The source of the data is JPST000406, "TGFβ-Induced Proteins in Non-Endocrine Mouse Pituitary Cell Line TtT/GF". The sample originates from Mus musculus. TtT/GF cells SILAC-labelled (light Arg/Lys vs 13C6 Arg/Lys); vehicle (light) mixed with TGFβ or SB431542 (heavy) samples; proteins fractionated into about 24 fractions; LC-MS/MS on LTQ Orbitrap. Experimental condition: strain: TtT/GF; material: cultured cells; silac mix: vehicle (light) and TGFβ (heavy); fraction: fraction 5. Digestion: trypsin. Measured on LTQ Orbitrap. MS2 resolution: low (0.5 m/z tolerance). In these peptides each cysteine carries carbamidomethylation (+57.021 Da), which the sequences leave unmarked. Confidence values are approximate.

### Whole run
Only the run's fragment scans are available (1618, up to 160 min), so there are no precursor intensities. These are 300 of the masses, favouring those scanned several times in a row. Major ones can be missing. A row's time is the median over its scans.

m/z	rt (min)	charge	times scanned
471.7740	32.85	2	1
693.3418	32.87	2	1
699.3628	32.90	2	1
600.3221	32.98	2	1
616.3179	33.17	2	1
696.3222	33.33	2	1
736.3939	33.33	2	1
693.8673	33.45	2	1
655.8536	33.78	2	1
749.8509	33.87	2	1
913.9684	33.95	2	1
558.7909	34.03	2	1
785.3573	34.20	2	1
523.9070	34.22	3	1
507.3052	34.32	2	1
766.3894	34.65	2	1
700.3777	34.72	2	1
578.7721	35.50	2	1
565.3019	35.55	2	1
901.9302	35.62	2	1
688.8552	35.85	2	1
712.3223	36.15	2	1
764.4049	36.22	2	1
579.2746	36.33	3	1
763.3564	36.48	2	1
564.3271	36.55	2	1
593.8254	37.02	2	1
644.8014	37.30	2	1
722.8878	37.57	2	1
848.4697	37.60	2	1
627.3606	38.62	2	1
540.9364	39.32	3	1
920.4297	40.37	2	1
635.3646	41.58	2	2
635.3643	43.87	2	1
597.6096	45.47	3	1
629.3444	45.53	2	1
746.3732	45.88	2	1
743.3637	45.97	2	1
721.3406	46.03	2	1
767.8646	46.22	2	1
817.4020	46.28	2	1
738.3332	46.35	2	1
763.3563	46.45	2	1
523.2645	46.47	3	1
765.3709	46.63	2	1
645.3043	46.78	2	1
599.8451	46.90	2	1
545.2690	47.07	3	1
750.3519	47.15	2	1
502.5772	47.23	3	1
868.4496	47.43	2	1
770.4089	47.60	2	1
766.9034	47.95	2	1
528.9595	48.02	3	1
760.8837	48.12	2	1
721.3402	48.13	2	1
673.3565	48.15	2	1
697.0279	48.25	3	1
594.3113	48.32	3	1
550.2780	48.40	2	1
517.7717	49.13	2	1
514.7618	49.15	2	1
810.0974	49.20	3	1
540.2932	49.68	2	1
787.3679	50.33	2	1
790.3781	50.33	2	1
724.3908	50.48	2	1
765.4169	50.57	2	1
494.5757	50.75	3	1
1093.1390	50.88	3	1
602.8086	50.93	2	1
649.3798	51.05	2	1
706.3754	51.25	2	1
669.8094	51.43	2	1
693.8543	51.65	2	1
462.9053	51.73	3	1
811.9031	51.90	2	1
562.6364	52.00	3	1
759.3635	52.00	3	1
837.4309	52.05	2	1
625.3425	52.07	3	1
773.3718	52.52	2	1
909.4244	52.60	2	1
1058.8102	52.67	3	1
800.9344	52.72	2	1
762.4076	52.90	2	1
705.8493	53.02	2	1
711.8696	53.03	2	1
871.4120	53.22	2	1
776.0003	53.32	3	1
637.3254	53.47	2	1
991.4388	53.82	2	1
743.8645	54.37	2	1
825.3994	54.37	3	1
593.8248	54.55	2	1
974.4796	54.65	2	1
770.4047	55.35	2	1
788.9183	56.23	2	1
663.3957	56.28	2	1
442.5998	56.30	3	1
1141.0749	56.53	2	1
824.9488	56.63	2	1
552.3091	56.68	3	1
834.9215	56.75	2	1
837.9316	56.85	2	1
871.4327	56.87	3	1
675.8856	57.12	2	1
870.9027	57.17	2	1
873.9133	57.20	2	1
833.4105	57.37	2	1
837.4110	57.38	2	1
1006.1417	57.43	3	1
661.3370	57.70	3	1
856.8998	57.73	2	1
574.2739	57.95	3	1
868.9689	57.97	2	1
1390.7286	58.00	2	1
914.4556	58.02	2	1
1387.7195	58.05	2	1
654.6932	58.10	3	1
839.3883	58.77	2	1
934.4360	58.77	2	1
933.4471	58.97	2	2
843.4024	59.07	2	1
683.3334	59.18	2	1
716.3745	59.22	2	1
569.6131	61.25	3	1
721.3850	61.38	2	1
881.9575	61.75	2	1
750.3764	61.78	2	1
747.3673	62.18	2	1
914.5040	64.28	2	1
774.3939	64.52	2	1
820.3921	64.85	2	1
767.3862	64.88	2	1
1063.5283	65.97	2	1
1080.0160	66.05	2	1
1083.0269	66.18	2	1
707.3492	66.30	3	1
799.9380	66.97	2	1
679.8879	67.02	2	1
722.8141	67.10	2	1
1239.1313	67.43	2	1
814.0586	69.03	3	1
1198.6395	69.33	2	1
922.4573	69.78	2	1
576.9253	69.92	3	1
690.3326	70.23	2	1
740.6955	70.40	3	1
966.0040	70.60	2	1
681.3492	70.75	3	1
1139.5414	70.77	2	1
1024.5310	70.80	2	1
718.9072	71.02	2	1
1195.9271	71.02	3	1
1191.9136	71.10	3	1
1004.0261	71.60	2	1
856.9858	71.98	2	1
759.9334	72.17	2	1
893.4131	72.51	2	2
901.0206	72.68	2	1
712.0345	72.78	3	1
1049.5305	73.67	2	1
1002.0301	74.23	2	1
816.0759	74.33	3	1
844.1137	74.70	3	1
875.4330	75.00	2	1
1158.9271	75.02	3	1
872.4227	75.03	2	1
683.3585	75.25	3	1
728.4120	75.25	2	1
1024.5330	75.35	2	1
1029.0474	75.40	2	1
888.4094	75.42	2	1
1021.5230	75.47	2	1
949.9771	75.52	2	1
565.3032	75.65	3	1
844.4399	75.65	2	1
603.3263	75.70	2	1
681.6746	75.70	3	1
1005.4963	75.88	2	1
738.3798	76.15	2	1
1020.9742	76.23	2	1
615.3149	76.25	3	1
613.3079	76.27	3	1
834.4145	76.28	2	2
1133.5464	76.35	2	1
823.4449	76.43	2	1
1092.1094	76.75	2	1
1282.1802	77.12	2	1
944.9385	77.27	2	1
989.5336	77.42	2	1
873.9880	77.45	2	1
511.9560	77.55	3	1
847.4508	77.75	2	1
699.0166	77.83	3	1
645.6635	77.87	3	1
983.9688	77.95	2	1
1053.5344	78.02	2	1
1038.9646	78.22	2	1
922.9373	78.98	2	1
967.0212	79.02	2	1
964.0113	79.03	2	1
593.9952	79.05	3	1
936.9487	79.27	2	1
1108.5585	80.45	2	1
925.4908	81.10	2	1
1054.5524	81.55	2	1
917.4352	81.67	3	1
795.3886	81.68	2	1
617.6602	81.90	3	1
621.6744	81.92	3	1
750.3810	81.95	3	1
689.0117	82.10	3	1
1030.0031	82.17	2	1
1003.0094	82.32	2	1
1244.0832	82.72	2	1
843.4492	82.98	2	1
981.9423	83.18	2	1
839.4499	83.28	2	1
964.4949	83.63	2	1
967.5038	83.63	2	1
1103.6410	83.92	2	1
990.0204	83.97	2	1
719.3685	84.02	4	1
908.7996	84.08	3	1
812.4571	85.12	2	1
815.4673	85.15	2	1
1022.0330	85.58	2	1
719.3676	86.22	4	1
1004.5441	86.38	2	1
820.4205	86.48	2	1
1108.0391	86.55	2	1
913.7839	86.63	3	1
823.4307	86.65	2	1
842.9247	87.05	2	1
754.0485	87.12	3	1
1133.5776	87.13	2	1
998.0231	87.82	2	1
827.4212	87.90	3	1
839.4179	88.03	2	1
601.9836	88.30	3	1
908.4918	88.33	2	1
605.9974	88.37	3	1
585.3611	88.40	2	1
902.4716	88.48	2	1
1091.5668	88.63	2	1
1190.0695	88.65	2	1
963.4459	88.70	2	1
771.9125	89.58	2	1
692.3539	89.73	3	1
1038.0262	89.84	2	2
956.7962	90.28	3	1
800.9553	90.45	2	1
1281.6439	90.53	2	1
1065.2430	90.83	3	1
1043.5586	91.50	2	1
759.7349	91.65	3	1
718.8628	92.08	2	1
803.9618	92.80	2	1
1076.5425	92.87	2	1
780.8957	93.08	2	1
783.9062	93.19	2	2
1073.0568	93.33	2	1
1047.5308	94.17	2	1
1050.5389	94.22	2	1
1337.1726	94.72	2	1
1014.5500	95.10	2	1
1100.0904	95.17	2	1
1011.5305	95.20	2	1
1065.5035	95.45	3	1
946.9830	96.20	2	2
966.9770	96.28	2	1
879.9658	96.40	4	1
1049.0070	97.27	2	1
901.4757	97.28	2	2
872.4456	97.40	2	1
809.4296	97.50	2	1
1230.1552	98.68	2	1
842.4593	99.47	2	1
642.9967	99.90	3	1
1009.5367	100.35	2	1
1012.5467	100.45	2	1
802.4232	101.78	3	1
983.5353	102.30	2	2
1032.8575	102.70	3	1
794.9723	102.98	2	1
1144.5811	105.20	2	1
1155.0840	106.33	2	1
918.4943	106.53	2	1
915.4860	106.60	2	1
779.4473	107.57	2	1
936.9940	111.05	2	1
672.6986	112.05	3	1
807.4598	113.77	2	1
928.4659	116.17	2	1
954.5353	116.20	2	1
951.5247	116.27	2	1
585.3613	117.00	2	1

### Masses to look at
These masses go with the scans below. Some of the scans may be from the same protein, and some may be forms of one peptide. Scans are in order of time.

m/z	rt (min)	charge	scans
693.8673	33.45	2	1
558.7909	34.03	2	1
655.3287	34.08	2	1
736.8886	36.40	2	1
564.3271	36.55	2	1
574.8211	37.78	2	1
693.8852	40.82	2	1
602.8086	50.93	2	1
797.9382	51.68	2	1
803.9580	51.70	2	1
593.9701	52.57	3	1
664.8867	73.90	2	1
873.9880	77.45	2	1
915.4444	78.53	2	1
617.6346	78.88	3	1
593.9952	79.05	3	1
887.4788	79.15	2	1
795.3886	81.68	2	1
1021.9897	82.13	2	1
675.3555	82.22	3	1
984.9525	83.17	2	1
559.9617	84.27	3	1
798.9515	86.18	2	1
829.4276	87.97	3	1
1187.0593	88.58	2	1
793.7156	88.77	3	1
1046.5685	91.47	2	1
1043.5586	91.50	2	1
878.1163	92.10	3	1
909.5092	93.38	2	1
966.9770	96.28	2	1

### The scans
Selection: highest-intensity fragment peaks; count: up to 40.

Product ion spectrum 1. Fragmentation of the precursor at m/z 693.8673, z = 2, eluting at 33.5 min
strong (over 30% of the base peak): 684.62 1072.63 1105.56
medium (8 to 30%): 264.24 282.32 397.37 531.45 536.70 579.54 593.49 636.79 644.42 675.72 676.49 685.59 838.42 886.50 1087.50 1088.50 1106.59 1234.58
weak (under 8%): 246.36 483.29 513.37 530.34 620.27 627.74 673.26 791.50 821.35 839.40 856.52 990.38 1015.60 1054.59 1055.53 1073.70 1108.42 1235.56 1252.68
Proposed sequence: GGSLGENQIK(+6.02)DEK(+6.02), probability 99%
Source protein: Caldesmon 1 (Cald1, E9QA16)
Peak labels: p-H2O²⁺ at 684.62, b11 at 1105.56, y9 at 1072.63, b12 at 1234.58, y2-H2O at 264.24, y7 at 886.50, b11-H2O at 1087.50, y2 at 282.32, y3 at 397.37, y10²⁺ at 593.49, y4 at 531.45, b11+i at 1106.59, y9²⁺ at 536.70, b11-H2O+i at 1088.50, y5 at 644.42, b9-H2O at 838.42, y11²⁺ at 636.79, y8 at 1015.60, b6-H2O at 483.29, y4-H2O at 513.37, b12+i at 1235.56, y9-NH3 at 1055.53, y9-H2O at 1054.59, y9+i at 1073.70, b10 at 990.38, b9 at 856.52

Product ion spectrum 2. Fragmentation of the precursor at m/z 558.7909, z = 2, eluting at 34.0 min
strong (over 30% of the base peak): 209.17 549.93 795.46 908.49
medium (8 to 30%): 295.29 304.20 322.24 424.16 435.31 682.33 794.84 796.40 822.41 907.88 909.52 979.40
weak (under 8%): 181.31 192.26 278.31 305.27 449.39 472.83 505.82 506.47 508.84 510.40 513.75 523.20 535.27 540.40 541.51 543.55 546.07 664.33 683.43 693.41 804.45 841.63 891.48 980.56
Proposed sequence: HALLEEENR(+6.02), probability 99%
Source protein: Plexin-B2 (Plxnb2, B2RXS4)
Peak labels: p-H2O²⁺ at 549.93, y7 at 908.49, y6 at 795.46, b2 at 209.17, y8 at 979.40, b3-H2O at 304.20, y5 at 682.33, y2 at 295.29, b7 at 822.41, b4 at 435.31, y7+i at 909.52, b3 at 322.24, y3 at 424.16, y6+i at 796.40, b6 at 693.41, y5-H2O at 664.33, y4-H2O at 535.27, y2-NH3 at 278.31, y8+i at 980.56, y5+i at 683.43, b7-H2O at 804.45, y7-NH3 at 891.48

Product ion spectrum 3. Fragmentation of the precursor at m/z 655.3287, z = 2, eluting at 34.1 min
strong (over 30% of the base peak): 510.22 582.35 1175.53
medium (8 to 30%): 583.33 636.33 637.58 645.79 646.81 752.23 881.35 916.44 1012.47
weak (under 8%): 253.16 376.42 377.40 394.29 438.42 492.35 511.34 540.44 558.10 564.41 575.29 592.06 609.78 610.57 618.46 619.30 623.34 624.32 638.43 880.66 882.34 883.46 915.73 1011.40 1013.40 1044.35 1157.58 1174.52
Proposed sequence: K(+6.02)YMEENDQLK(+6.02), probability 99%
Source protein: B-cell receptor-associated protein 31 (Bcap31, Q61335)
Peak labels: y9 at 1175.53, y8 at 1012.47, b7 at 916.44, y7 at 881.35, y6 at 752.23, y5 at 623.34, y7+i at 882.34, y8+i at 1013.40, y3 at 394.29, b8 at 1044.35, y4-NH3 at 492.35, b4 at 558.10, y5+i at 624.32, b4-H2O at 540.44

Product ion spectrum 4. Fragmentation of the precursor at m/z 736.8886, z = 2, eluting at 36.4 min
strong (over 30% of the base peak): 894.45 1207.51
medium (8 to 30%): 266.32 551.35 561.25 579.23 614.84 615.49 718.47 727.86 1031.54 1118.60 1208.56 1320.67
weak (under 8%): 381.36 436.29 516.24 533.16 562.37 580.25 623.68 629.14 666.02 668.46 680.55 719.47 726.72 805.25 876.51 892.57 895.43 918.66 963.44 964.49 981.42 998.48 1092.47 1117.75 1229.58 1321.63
Proposed sequence: LIQSHPESAEDLK(+6.02), probability 99%
Source protein: Spectrin alpha chain, non-erythrocytic 1 (Sptan1, P16546)
Peak labels: y8 at 894.45, b11 at 1207.51, b5 at 579.23, y11-H2O²⁺ at 614.84, y10 at 1118.60, a5 at 551.35, b5-H2O at 561.25, y9 at 1031.54, p-H2O²⁺ at 727.86, b12 at 1320.67, b11+i at 1208.56, y2 at 266.32, y6 at 668.46, y8+i at 895.43, y12²⁺ at 680.55, b10 at 1092.47, y9²⁺ at 516.24, b7 at 805.25, y11-NH3 at 1229.58, b9 at 963.44, b8 at 892.57, b5+i at 580.25, y3 at 381.36, y8-H2O at 876.51, b12+i at 1321.63

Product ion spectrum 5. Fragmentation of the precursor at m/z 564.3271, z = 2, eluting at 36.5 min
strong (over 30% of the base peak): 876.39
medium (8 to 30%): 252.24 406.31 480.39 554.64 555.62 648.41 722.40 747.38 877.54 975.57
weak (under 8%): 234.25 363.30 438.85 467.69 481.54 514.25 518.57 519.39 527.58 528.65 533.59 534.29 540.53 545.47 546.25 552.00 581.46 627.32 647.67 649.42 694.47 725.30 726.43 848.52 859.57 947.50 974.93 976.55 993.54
Proposed sequence: R(+6.02)QDLEVEVK(+6.02), probability 99%
Source protein: Extended synaptotagmin-2 (Esyt2, Q3TZZ7)
Peak labels: b7 at 876.39, b8 at 975.57, b5 at 648.41, p-H2O²⁺ at 555.62, y2 at 252.24, b3 at 406.31, b6 at 747.38, y6 at 722.40, b7+i at 877.54, y4 at 480.39, b8+i at 976.55, y3-H2O at 363.30, b4 at 519.39, a7 at 848.52, b7-NH3 at 859.57, y4+i at 481.54, y2-H2O at 234.25, b5+i at 649.42

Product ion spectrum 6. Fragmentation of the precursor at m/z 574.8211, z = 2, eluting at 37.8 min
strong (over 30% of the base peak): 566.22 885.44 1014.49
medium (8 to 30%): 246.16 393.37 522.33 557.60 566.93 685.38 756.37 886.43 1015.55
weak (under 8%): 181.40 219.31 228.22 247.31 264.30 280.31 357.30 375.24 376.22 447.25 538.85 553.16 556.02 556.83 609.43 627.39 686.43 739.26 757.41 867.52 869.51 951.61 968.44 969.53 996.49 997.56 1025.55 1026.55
Proposed sequence: K(+6.02)EEAYELVR(+6.02), probability 99%
Source protein: N-alpha-acetyltransferase 15, NatA auxiliary subunit (Naa15, Q80UM3)
Peak labels: p-H2O²⁺ at 566.22, y8 at 1014.49, y7 at 885.44, b6 or y6 at 756.37, y8+i at 1015.55, y5 at 685.38, y7+i at 886.43, y3 at 393.37, y4 at 522.33, b2-H2O at 246.16, b8 at 968.44, y8-H2O at 996.49, y7-H2O at 867.52, y5+i at 686.43, b4-NH3 at 447.25, b5 at 627.39, y2 at 280.31, b7 at 869.51, b2 at 264.30, b8+i at 969.53, b8-NH3 at 951.61, b5-H2O at 609.43

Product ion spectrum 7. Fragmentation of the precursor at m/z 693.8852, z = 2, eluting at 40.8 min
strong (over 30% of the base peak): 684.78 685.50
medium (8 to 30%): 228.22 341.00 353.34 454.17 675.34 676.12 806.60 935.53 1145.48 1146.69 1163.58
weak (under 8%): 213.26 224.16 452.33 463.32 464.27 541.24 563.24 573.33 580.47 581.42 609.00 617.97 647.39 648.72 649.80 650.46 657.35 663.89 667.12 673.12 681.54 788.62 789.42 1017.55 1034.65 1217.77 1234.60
Proposed sequence: QISSLR(+6.02)DEVEAK(+6.02), probability 99%
Source protein: Kinesin-1 heavy chain (Kif5b, Q61768)
Peak labels: p-H2O²⁺ at 684.78, b10 at 1163.58, b10-NH3 at 1146.69, y10 at 1145.48, b7 at 806.60, b8 at 935.53, y3 at 353.34, y5 at 581.42, b11-NH3 at 1217.77, b11 at 1234.60, y4 at 452.33, b9-NH3 at 1017.55, b9 at 1034.65, y5-H2O at 563.24, b7-NH3 at 789.42, b7-H2O at 788.62

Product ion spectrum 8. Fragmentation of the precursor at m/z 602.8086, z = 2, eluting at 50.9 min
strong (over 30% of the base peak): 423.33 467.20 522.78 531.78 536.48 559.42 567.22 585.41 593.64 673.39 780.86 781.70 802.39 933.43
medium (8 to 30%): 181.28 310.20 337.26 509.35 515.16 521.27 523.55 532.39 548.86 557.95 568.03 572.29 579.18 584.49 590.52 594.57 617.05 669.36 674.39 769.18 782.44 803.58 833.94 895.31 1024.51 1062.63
Proposed sequence: AAEMEHLLER(+6.02), probability 99%
Source protein: E3 ubiquitin-protein ligase synoviolin (Syvn1, Q9DBY1)
Peak labels: y5 at 673.39, p-H2O²⁺ at 593.64, y6 at 802.39, y9²⁺ at 567.22, y7 at 933.43, y8²⁺ at 531.78, y4 at 536.48, y7²⁺ at 467.20, y3 at 423.33, b9 at 1024.51, b6 at 669.36, y8 at 1062.63, y2 at 310.20, b8 at 895.31, b7 at 782.44, y6+i at 803.58, y5²⁺ at 337.26, y1 at 181.28, y5+i at 674.39

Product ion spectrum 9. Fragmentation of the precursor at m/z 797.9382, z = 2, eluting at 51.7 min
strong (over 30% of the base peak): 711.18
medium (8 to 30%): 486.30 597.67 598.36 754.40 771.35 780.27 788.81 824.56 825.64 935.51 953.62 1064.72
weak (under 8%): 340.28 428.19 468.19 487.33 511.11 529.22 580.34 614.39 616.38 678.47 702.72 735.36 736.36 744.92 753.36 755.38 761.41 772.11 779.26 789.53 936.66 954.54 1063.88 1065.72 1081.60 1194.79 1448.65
Proposed sequence: SSPEIQEPIKPLEK, probability 99%
Source protein: RAB11-binding protein RELCH (Relch, Q148V7)
Peak labels: y12²⁺ at 711.18, y7 at 824.56, y4 at 486.30, b7 at 771.35, y10²⁺ at 597.67, y8-H2O at 935.51, y8 at 953.62, p-H2O²⁺ at 788.81, y7+i at 825.64, y13²⁺ or b7-NH3 at 754.40, y8-H2O+i at 936.66, b13 at 1448.65, b7-H2O at 753.36, y10 at 1194.79, y8+i at 954.54, y4+i at 487.33

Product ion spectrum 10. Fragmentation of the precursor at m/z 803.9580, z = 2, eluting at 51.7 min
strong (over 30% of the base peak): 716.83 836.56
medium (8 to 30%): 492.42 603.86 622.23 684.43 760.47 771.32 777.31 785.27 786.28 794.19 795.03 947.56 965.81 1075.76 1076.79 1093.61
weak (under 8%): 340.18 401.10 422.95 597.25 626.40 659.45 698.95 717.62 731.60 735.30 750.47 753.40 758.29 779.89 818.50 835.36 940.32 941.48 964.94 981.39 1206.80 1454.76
Relative to scan 9, this peptide measures about 12.04 Da heavier. The peaks in common include that scan's b7. Shifted by that mass, divided by the ion's charge: scan 9's y7 to 836.56, y8 to 965.81, y10 to 1206.80, y10²⁺ to 603.86, y12²⁺ to 716.83.
Proposed sequence: SSPEIQEPIK(+6.02)PLEK(+6.02), probability 99%
Source protein: RAB11-binding protein RELCH (Relch, Q148V7)
Peak labels: y12²⁺ at 716.83, y7 at 836.56, y4 at 492.42, y9-NH3 at 1076.79, y13²⁺ at 760.47, b7 at 771.32, y8 at 965.81, y10²⁺ at 603.86, y8-H2O at 947.56, y9-H2O at 1075.76, y9 at 1093.61, b7-H2O at 753.40, y10 at 1206.80, y5 at 626.40, b13 at 1454.76, b9 at 981.39, y11-H2O²⁺ at 659.45, b4 at 401.10, y7-H2O at 818.50

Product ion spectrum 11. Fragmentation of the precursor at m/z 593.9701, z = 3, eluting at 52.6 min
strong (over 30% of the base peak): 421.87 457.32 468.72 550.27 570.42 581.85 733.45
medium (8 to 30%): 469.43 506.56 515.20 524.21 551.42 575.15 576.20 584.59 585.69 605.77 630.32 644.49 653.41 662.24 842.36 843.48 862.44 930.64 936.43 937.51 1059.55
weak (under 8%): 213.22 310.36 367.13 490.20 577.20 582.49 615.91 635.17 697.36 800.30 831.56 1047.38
Proposed sequence: K(+6.02)TEQGPPSSEYIFER(+6.02), probability 99%
Source protein: Ornithine aminotransferase, mitochondrial (Oat, P29758)
Peak labels: y3 at 457.32, y4 at 570.42, y5 at 733.45, b5 at 550.27, b12-H2O²⁺ at 653.41, b12²⁺ at 662.24, b10²⁺ at 524.21, b10-H2O²⁺ at 515.20, b6-NH3 at 630.32, y11²⁺ at 644.49, b5+i at 551.42, y6 at 862.44, b11²⁺ at 605.77, b14²⁺ at 800.30, y5²⁺ at 367.13, y2 at 310.36, y10²⁺ at 615.91, b8 at 831.56

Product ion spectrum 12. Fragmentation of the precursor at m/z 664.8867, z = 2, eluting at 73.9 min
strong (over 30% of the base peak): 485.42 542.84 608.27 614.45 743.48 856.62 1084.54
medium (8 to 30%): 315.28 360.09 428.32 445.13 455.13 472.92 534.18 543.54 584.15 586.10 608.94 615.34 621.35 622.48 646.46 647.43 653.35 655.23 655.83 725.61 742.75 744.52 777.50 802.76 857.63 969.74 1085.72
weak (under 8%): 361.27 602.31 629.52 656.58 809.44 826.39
Proposed sequence: LMDLLEEGLK(+6.02)R(+6.02), probability 99%
Source protein: Arginine--tRNA ligase, cytoplasmic (Rars1, Q9D0I9)
Peak labels: y6 at 743.48, y4 at 485.42, y7 at 856.62, y10²⁺ at 608.27, y5 at 614.45, y9²⁺ at 542.84, y9 at 1084.54, b3 at 360.09, y7+i at 857.63, p-H2O²⁺ at 655.83, y8 at 969.74, y6+i at 744.52, y9+i at 1085.72, y3 at 428.32, y5+i at 615.34, y2 at 315.28, b4-H2O at 455.13, a4 at 445.13, b3+i at 361.27, b7-H2O at 826.39

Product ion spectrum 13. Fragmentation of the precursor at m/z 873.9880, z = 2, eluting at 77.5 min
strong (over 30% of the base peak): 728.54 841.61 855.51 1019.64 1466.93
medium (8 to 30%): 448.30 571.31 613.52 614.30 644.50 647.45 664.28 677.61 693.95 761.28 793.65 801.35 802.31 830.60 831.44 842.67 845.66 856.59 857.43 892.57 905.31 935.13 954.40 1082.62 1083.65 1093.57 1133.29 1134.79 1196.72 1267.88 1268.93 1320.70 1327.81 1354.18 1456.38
Proposed sequence: SK(+6.02)EEALELINGYIQK(+6.02), probability 99%
Source protein: Peptidyl-prolyl cis-trans isomerase NIMA-interacting 1 (Pin1, Q9QUR7)
Peak labels: y6 at 728.54, b9 at 1019.64, y7 at 841.61, b13 at 1466.93, y5 at 614.30, y11 at 1267.88, y10 at 1196.72, y7+i at 842.67, b7 at 793.65, b6 at 664.28, b6-NH3 at 647.45, y14²⁺ at 830.60, b12²⁺ at 677.61, y11+i at 1268.93

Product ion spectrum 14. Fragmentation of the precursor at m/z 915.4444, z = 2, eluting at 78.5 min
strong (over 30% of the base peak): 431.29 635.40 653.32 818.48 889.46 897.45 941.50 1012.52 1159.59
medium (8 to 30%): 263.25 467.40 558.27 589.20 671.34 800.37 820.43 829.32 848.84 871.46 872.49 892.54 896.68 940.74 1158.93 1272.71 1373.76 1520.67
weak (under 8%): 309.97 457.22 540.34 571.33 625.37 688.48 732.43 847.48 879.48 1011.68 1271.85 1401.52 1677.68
Proposed sequence: DGHFTLFAPTNEAFEK(+6.02), probability 99%
Source protein: Periostin (Postn, Q62009)
Peak labels: y8 at 941.50, y10 at 1159.59, b8 at 889.46, y9 at 1012.52, b6-H2O at 653.32, b7 at 818.48, y12 at 1373.76, b6 at 671.34, y11 at 1272.71, b8-H2O at 871.46, y14²⁺ at 829.32, b7-H2O at 800.37, y14-H2O²⁺ at 820.43, y13 at 1520.67, b8-H2O+i at 872.49, b5 at 558.27, y10-H2O²⁺ at 571.33, b4 at 457.22, b5-H2O at 540.34, b15 at 1677.68, b3 at 309.97, b13 at 1401.52

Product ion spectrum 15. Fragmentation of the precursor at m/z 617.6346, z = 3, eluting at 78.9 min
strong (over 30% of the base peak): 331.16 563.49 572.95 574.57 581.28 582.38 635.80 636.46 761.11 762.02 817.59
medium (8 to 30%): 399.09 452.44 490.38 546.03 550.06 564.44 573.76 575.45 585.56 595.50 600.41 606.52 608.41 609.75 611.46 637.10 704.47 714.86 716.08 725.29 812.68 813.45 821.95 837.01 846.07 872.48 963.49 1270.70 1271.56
Proposed sequence: CGILHPGEDFLCLEGK(+6.02), probability 90% / CGIIHPGEDFLCLEGK(+6.02), probability 5%
The I/L forms fit the peaks equally well.
Source protein: Plasma membrane calcium-transporting ATPase 1 (Atp2b1, G5E829) (or a close relative)
Peak labels (best match): y11²⁺ at 635.80, b5 at 581.28, y13²⁺ at 761.11, y14²⁺ at 817.59, b3 at 331.16, b10²⁺ at 563.49, y12²⁺ at 704.47, b9²⁺ at 490.38, y6 at 725.29, y11 at 1270.70, y15²⁺ at 846.07, y7 at 872.48, b11-H2O²⁺ at 611.46, y11+i at 1271.56, y15-H2O²⁺ at 837.01

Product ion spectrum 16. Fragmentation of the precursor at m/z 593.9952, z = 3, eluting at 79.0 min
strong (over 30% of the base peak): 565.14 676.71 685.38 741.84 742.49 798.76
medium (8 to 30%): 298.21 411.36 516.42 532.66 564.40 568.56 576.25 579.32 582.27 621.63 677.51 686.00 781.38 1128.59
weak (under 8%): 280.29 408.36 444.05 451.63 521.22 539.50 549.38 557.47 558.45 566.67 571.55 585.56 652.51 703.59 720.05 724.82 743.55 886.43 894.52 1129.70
Proposed sequence: SPLLQLPHIEEDNLR(+6.02), probability 99%
Source protein: Translocation protein SEC63 homolog (Sec63, Q8VHE0)
Peak labels: y13²⁺ at 798.76, y12²⁺ at 741.84, y11²⁺ at 685.38, y10²⁺ at 621.63, y8²⁺ at 516.42, b3 at 298.21, y9 or b10 at 1128.59, b4 at 411.36, y13³⁺ at 532.66, y6 at 781.38, b3-H2O at 280.29, y7 at 894.52, y3 at 408.36, b5-H2O at 521.22, b8²⁺ at 444.05, b5 at 539.50, b8 at 886.43

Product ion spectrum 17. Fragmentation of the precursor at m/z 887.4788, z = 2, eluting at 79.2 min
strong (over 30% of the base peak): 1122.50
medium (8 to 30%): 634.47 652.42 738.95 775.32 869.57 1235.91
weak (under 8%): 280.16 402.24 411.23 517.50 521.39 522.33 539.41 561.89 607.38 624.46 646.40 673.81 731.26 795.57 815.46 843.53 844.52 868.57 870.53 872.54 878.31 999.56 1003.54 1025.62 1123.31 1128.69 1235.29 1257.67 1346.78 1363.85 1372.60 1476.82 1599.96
Against scan 16, the neutral mass is about 6.02 Da lighter. The peaks in common include scan 16's b4 and b5. Shifted by that mass, divided by the ion's charge: that scan's y3 to 402.24, y6 to 775.32, y12²⁺ to 738.95, y13²⁺ to 795.57.
Proposed sequence: SPLLQLPHIEEDNLR, probability 99%
Source protein: Translocation protein SEC63 homolog (Sec63, Q8VHE0)
Peak labels: y9 at 1122.50, y10 at 1235.91, y12²⁺ at 738.95, b8-NH3 at 869.57, b6 at 652.42, y6 at 775.32, b6-H2O at 634.47, y13²⁺ at 795.57, b12 at 1372.60, b9 at 999.56, y8 at 1025.62, y12 at 1476.82, y11 at 1363.85, b8-H2O at 868.57, y3 at 402.24, y5 at 646.40, b5 at 539.41, y11-NH3 at 1346.78, b10 at 1128.69, b5-NH3 at 522.33, b5-H2O at 521.39, a6 at 624.46, y4 at 517.50, b11 at 1257.67, b3-H2O at 280.16, y9²⁺ at 561.89, b4 at 411.23, b14 at 1599.96, y9+i at 1123.31

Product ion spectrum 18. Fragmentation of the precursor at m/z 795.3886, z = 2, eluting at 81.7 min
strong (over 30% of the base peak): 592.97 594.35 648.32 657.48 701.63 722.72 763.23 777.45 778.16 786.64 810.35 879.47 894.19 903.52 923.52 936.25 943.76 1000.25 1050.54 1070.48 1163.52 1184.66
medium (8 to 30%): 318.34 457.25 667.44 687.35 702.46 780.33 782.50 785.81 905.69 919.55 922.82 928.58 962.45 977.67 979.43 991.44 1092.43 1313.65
Proposed sequence: LYENFISEFEHR(+6.02), probability 99%
Source protein: 26S proteasome non-ATPase regulatory subunit 13 (Psmd13, Q9WVJ2)
Peak labels: y6 at 810.35, y7 at 923.52, p-H2O²⁺ at 786.64, y4 at 594.35, y9 at 1184.66, y8 at 1070.48, y10²⁺ at 657.48, y9²⁺ at 592.97, y2 at 318.34, y10 at 1313.65, b5 at 667.44, b8-NH3 at 979.43, b6 at 780.33

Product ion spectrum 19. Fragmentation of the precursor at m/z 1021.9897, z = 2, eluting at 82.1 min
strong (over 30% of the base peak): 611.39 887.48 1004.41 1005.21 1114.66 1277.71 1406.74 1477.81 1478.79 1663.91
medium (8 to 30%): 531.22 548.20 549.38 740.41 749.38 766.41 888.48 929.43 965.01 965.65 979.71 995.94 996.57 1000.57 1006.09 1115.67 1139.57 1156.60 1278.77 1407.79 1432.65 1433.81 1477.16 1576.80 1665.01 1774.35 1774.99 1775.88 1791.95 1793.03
Proposed sequence: NHQSVAEYNIFEGMELR(+6.02), probability 99%
Source protein: Dihydropyrimidinase-like 3 (Dpysl3, E9PWE8)
Peak labels: y12 at 1477.81, y7 at 887.48, y10 at 1277.71, y12+i at 1478.79, y5 at 611.39, y14 at 1663.91, y11 at 1406.74, y9 at 1114.66, y10+i at 1278.77, y14+i at 1665.01, y11+i at 1407.79, y6 at 740.41, b10 at 1156.60, b12 at 1432.65, y13 at 1576.80, b7 at 766.41, b8 at 929.43, y8 at 1000.57, y16²⁺ at 965.01, y9+i at 1115.67, y7+i at 888.48, y15-NH3 at 1774.99, y15-NH3+i at 1775.88, b5-H2O at 548.20, b10-NH3 at 1139.57, b12+i at 1433.81, y15 at 1791.95, b7-NH3 at 749.38

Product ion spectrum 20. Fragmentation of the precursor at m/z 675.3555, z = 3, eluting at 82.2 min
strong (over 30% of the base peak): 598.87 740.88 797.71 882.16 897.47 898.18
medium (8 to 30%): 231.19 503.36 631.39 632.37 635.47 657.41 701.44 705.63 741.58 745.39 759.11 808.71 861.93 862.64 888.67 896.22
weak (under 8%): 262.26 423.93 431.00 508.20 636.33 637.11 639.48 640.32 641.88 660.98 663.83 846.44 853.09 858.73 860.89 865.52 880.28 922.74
Proposed sequence: TEAEIAHIALETLEGHQR(+6.02), probability 99%
Source protein: Flotillin-1 (Flot1, O08917)
Peak labels: y16²⁺ at 897.47, y16³⁺ at 598.87, y14²⁺ at 797.71, y13²⁺ at 740.88, y5 at 632.37, y4 at 503.36, y12²⁺ at 705.63, y15²⁺ at 861.93, y16-H2O²⁺ at 888.67, b12-H2O²⁺ at 631.39, y6 at 745.39, b2 at 231.19, b16²⁺ at 858.73, y7 at 846.44, y15-H2O²⁺ at 853.09, b12²⁺ at 640.32, b17²⁺ at 922.74, y7²⁺ at 423.93, b8 at 865.52

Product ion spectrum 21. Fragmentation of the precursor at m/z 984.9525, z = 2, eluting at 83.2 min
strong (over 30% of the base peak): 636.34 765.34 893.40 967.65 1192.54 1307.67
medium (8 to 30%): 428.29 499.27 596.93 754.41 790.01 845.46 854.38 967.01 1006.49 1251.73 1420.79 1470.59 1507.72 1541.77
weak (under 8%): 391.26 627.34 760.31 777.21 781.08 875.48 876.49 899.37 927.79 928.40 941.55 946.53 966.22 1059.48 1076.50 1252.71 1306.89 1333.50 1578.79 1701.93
Proposed sequence: NFEASLDWLQEHACSR(+6.02), probability 99%
Source protein: Leucine--tRNA ligase, cytoplasmic (Lars1, Q8BMJ2)
Peak labels: y9 at 1192.54, y7 at 893.40, y5 at 636.34, y10 at 1307.67, y6 at 765.34, y8 at 1006.49, y4 at 499.27, y14²⁺ at 854.38, y13²⁺ at 790.01, b13 at 1541.77, y12 at 1507.72, b12 at 1470.59, y14-H2O²⁺ at 845.46, y3 at 428.29, y11 at 1420.79, y12²⁺ at 754.41, y9²⁺ at 596.93, y13 at 1578.79, b7-NH3 at 760.31, y7-NH3 at 876.49, b11 at 1333.50, y7-H2O at 875.48, b8-NH3 at 946.53, b3 at 391.26, b9 at 1076.50, b9-NH3 at 1059.48, y13-H2O²⁺ at 781.08, b14 at 1701.93

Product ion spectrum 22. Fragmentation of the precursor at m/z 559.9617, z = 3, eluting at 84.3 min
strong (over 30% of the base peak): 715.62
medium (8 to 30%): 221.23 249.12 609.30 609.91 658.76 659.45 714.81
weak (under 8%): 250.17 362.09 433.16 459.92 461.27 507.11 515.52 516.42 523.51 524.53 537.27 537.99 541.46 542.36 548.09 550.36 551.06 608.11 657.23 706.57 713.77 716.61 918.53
Proposed sequence: TFLVWINEEDHLR(+6.02), probability 90%
Source protein: Creatine kinase B-type (Ckb, Q04447)
Peak labels: y11²⁺ at 715.62, y9²⁺ at 609.30, y10²⁺ at 658.76, a2 at 221.23, b2 at 249.12, y8²⁺ at 516.42, b3 at 362.09, b4 at 461.27, y7²⁺ at 459.92

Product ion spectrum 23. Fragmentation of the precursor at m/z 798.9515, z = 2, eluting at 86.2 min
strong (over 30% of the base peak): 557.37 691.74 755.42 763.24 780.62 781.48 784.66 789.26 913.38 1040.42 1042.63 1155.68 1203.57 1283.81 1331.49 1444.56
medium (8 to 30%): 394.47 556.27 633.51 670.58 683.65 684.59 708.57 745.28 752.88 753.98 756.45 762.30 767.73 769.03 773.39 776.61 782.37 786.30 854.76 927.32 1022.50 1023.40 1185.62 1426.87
Proposed sequence: TIVQLENEIYQIK(+6.02), probability 99%
Source protein: Pre-mRNA-splicing factor SPF27 (Bcas2, Q9D287)
Peak labels: b12 at 1444.56, y4 at 557.37, y11²⁺ at 691.74, b11 at 1331.49, b9 at 1040.42, y8 at 1042.63, y9 at 1155.68, y7 at 913.38, y10 at 1283.81, b10 at 1203.57, y5 at 670.58, b12-H2O at 1426.87, y3 at 394.47, b9-H2O at 1022.50, b8 at 927.32, y10-H2O²⁺ at 633.51, b10-H2O at 1185.62

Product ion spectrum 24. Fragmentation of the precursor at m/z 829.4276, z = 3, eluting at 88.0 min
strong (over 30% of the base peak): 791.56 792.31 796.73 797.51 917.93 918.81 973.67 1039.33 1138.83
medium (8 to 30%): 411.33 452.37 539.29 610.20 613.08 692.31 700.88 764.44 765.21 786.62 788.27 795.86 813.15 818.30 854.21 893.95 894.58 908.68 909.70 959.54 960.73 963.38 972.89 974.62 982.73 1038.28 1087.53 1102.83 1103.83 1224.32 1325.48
Proposed sequence: LPAELQELPGLTHQYWSAPSDK(+6.02), probability 99%
Source protein: DNA repair nuclease/redox regulator APEX1 (Apex1, P28352)
Peak labels: y14²⁺ or y7 at 796.73, y20²⁺ at 1138.83, y16²⁺ at 917.93, b17²⁺ at 982.73, y4 at 452.37, b4 at 411.33, y8 at 959.54, b7-NH3 or b14²⁺ at 764.44, y9 at 1087.53, b13²⁺ at 700.88, b8 at 894.58

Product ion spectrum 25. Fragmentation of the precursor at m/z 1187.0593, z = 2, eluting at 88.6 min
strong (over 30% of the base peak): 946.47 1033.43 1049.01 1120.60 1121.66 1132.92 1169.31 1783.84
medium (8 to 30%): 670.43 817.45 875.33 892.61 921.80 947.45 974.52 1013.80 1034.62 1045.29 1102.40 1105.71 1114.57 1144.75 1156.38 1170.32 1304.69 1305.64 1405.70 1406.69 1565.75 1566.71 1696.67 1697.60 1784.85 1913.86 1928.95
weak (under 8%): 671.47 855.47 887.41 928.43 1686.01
Proposed sequence: YLALESMCTLASSEFSHEAVK, probability 99%
Source protein: AP-2 complex subunit alpha-2 (Ap2a2, P17427) (or a close relative)
Peak labels: y10 at 1120.60, y16 at 1783.84, y8 at 946.47, y9 at 1033.43, y19²⁺ at 1049.01, y10+i at 1121.66, y18²⁺ at 1013.80, y12 at 1304.69, y14 at 1565.75, y7 at 817.45, y13 at 1405.70, y14+i at 1566.71, y6 at 670.43, y16+i at 1784.85, y12+i at 1305.64, y15 at 1696.67, y16²⁺ at 892.61, y20²⁺ at 1105.71, y13+i at 1406.69, y15+i at 1697.60, y8+i at 947.45, y9+i at 1034.62, y8-H2O at 928.43, y6+i at 671.47

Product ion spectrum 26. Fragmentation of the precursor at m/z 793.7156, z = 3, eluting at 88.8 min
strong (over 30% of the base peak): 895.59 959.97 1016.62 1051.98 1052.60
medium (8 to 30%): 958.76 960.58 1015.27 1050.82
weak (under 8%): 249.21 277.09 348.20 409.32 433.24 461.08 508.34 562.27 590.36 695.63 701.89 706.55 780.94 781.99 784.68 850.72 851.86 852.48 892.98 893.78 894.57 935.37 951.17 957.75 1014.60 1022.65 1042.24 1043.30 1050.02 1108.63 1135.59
Compared with scan 25, the neutral mass is about 6.02 Da heavier. Shifted by that mass, divided by the ion's charge: that scan's y16²⁺ to 895.59, y18²⁺ to 1016.62, y19²⁺ to 1051.98.
Proposed sequence: YLALESMCTLASSEFSHEAVK(+6.02), probability 90%
Source protein: AP-2 complex subunit alpha-2 (Ap2a2, P17427) (or a close relative)
Peak labels: y19²⁺ at 1051.98, y17²⁺ at 959.97, y18²⁺ at 1016.62, y16²⁺ at 895.59, b2 at 277.09, b3 at 348.20, a2 at 249.21, y15²⁺ at 851.86, y19³⁺ at 701.89, a4 at 433.24, y13²⁺ at 706.55, b4 at 461.08

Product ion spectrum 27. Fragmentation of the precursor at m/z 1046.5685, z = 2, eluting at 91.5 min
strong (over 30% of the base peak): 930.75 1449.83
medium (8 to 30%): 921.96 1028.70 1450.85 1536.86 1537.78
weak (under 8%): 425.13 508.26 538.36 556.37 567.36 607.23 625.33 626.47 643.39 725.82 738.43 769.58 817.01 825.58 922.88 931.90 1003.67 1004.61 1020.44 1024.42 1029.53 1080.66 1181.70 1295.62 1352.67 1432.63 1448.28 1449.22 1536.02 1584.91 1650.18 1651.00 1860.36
Proposed sequence: TMPILSPGNTQTLTELELK(+6.02), probability 99%
Source protein: Nuclear pore complex protein Nup85 (Nup85, Q8R480)
Peak labels: y17²⁺ at 930.75, y13 at 1449.83, y13+i at 1450.85, y14 at 1536.86, y17-H2O²⁺ or y17-NH3²⁺ at 921.96, y14+i at 1537.78, b6-H2O at 625.33, b6 at 643.39, b5-H2O at 538.36, y15²⁺ at 825.58, y6 at 738.43, b15 at 1584.91, b5 at 556.37, y12 at 1352.67, y9 at 1080.66, y10 at 1181.70, b6-H2O+i at 626.47

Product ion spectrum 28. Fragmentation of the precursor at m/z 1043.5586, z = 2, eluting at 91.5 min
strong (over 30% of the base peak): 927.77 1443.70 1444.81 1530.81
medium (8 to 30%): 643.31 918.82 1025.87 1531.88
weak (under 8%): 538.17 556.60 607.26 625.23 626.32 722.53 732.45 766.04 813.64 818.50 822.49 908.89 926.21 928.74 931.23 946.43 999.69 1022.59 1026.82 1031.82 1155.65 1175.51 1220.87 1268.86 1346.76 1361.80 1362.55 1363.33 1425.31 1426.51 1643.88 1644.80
Relative to scan 27, this peptide measures about 6.02 Da lighter. The peaks in common include scan 27's b6. Shifted by that mass: that scan's y6 to 732.45, y10 to 1175.51, y12 to 1346.76, y13 to 1443.70, y14 to 1530.81.
Proposed sequence: TMPILSPGNTQTLTELELK, probability 99%
Source protein: Nuclear pore complex protein Nup85 (Nup85, Q8R480)
Peak labels: y17²⁺ at 927.77, y13 at 1443.70, y14 at 1530.81, y13+i at 1444.81, y17-H2O²⁺ at 918.82, y14+i at 1531.88, b6 at 643.31, y15 at 1643.88, b6-H2O at 625.23, y14²⁺ at 766.04, y15+i at 1644.80, y12 at 1346.76, y6 at 732.45, y10 at 1175.51, y8 at 946.43, y15²⁺ at 822.49, b6-H2O+i at 626.32

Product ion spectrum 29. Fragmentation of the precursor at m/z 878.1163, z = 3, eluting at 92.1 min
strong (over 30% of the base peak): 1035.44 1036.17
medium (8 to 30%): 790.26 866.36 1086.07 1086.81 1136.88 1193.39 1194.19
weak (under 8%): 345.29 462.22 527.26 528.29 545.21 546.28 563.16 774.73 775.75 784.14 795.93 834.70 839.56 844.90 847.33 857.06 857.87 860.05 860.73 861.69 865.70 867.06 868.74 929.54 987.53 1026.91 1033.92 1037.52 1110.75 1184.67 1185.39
Proposed sequence: VFNTTPDDLDLHVIYDVSHNIAK(+6.02), probability 90%
Source protein: RNA-splicing ligase RtcB homolog (Rtcb, Q99LF4)
Peak labels: y18²⁺ at 1035.44, y19²⁺ at 1086.07, y20²⁺ at 1136.88, y21²⁺ at 1193.39, y21-H2O²⁺ at 1184.67, b5-H2O at 545.21, y16²⁺ at 929.54, b5 at 563.16

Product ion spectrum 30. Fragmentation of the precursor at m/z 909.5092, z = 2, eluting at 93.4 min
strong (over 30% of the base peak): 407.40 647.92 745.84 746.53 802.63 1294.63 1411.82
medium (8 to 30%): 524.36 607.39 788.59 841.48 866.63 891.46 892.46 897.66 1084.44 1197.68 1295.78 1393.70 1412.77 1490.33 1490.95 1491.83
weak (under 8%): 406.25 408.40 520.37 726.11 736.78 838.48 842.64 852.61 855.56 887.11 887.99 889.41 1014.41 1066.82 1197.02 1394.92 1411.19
Proposed sequence: TLLPVPTFENVSIPER(+6.02), probability 99%
Source protein: Large ribosomal subunit protein uL16m (Mrpl16, Q99N93)
Peak labels: y13²⁺ at 745.84, y11 at 1294.63, y14²⁺ at 802.63, y3 at 407.40, b13 at 1411.82, y11²⁺ at 647.92, y13 or b14-H2O at 1490.95, y11+i at 1295.78, b13+i at 1412.77, y12 at 1393.70, b5 at 524.36, y5 at 607.39, y10 at 1197.68, a8 at 841.48, y4 at 520.37, y3+i at 408.40, b8-NH3 at 852.61

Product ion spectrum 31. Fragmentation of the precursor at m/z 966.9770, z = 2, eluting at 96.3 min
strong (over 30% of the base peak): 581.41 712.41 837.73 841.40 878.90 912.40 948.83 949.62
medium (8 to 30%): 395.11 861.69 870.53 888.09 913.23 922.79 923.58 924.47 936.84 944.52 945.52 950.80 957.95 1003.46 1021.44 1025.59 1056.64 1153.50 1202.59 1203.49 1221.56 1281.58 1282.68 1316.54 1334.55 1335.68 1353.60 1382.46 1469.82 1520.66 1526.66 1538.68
Proposed sequence: ASTFGSTQQLAEMWLEK(+6.02), probability 99%
Source protein: Chondroitin sulfate synthase 1 (Chsy1, Q6ZQ11)
Peak labels: y7 at 912.40, y15-H2O²⁺ at 878.90, y4 at 581.41, y5 at 712.41, y14²⁺ at 837.73, y6 at 841.40, y8 at 1025.59, y3 at 395.11, y10 at 1281.58, y9 at 1153.50, y13 at 1526.66, b14 at 1538.68, y7+i at 913.23, b13-H2O at 1334.55, b14-H2O at 1520.66, b10 at 1021.44, p-H2O²⁺ at 957.95, b10-H2O at 1003.46, y11 at 1382.46, y15²⁺ at 888.09, b13-H2O+i at 1335.68, y10+i at 1282.68, y12 at 1469.82, b12 at 1221.56

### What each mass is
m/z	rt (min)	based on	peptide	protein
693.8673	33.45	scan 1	GGSLGENQIK(+6.02)DEK(+6.02)	Cald1
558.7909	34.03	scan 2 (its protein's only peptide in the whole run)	HALLEEENR(+6.02)	Plxnb2 (rests on one peptide)
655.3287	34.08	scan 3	K(+6.02)YMEENDQLK(+6.02)	Bcap31
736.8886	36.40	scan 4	LIQSHPESAEDLK(+6.02)	Sptan1
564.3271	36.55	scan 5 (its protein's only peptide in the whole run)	R(+6.02)QDLEVEVK(+6.02)	Esyt2 (rests on one peptide)
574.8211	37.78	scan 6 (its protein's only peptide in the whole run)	K(+6.02)EEAYELVR(+6.02)	Naa15 (rests on one peptide)
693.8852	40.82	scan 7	QISSLR(+6.02)DEVEAK(+6.02)	Kif5b
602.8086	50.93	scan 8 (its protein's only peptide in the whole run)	AAEMEHLLER(+6.02)	Syvn1 (rests on one peptide)
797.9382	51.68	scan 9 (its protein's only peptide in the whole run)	SSPEIQEPIKPLEK	Relch (rests on one peptide)
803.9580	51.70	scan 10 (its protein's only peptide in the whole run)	SSPEIQEPIK(+6.02)PLEK(+6.02)	Relch (rests on one peptide)
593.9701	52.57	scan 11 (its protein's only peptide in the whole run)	K(+6.02)TEQGPPSSEYIFER(+6.02)	Oat (rests on one peptide)
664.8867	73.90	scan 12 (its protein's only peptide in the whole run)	LMDLLEEGLK(+6.02)R(+6.02)	Rars1 (rests on one peptide)
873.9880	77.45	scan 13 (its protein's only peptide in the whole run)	SK(+6.02)EEALELINGYIQK(+6.02)	Pin1 (rests on one peptide)
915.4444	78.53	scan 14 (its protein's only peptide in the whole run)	DGHFTLFAPTNEAFEK(+6.02)	Postn (rests on one peptide)
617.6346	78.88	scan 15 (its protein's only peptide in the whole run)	CGILHPGEDFLCLEGK(+6.02)	Atp2b1 (or a close relative) (rests on one peptide)
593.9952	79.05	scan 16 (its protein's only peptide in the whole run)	SPLLQLPHIEEDNLR(+6.02)	Sec63 (rests on one peptide)
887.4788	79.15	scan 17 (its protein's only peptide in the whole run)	SPLLQLPHIEEDNLR	Sec63 (rests on one peptide)
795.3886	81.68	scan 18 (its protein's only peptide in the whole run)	LYENFISEFEHR(+6.02)	Psmd13 (rests on one peptide)
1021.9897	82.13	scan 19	NHQSVAEYNIFEGMELR(+6.02)	Dpysl3
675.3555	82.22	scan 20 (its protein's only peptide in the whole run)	TEAEIAHIALETLEGHQR(+6.02)	Flot1 (rests on one peptide)
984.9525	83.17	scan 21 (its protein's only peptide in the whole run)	NFEASLDWLQEHACSR(+6.02)	Lars1 (rests on one peptide)
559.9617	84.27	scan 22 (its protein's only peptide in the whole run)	TFLVWINEEDHLR(+6.02)	Ckb (rests on one peptide)
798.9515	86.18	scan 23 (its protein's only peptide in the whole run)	TIVQLENEIYQIK(+6.02)	Bcas2 (rests on one peptide)
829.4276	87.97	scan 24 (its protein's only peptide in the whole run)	LPAELQELPGLTHQYWSAPSDK(+6.02)	Apex1 (rests on one peptide)
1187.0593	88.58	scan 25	YLALESMCTLASSEFSHEAVK	Ap2a2 (or a close relative)
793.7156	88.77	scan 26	YLALESMCTLASSEFSHEAVK(+6.02)	Ap2a2 (or a close relative)
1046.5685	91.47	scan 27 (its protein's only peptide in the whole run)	TMPILSPGNTQTLTELELK(+6.02)	Nup85 (rests on one peptide)
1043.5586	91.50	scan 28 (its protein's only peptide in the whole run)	TMPILSPGNTQTLTELELK	Nup85 (rests on one peptide)
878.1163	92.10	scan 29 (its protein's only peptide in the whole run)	VFNTTPDDLDLHVIYDVSHNIAK(+6.02)	Rtcb (rests on one peptide)
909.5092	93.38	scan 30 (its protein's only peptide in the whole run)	TLLPVPTFENVSIPER(+6.02)	Mrpl16 (rests on one peptide)
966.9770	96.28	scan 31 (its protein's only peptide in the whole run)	ASTFGSTQQLAEMWLEK(+6.02)	Chsy1 (rests on one peptide)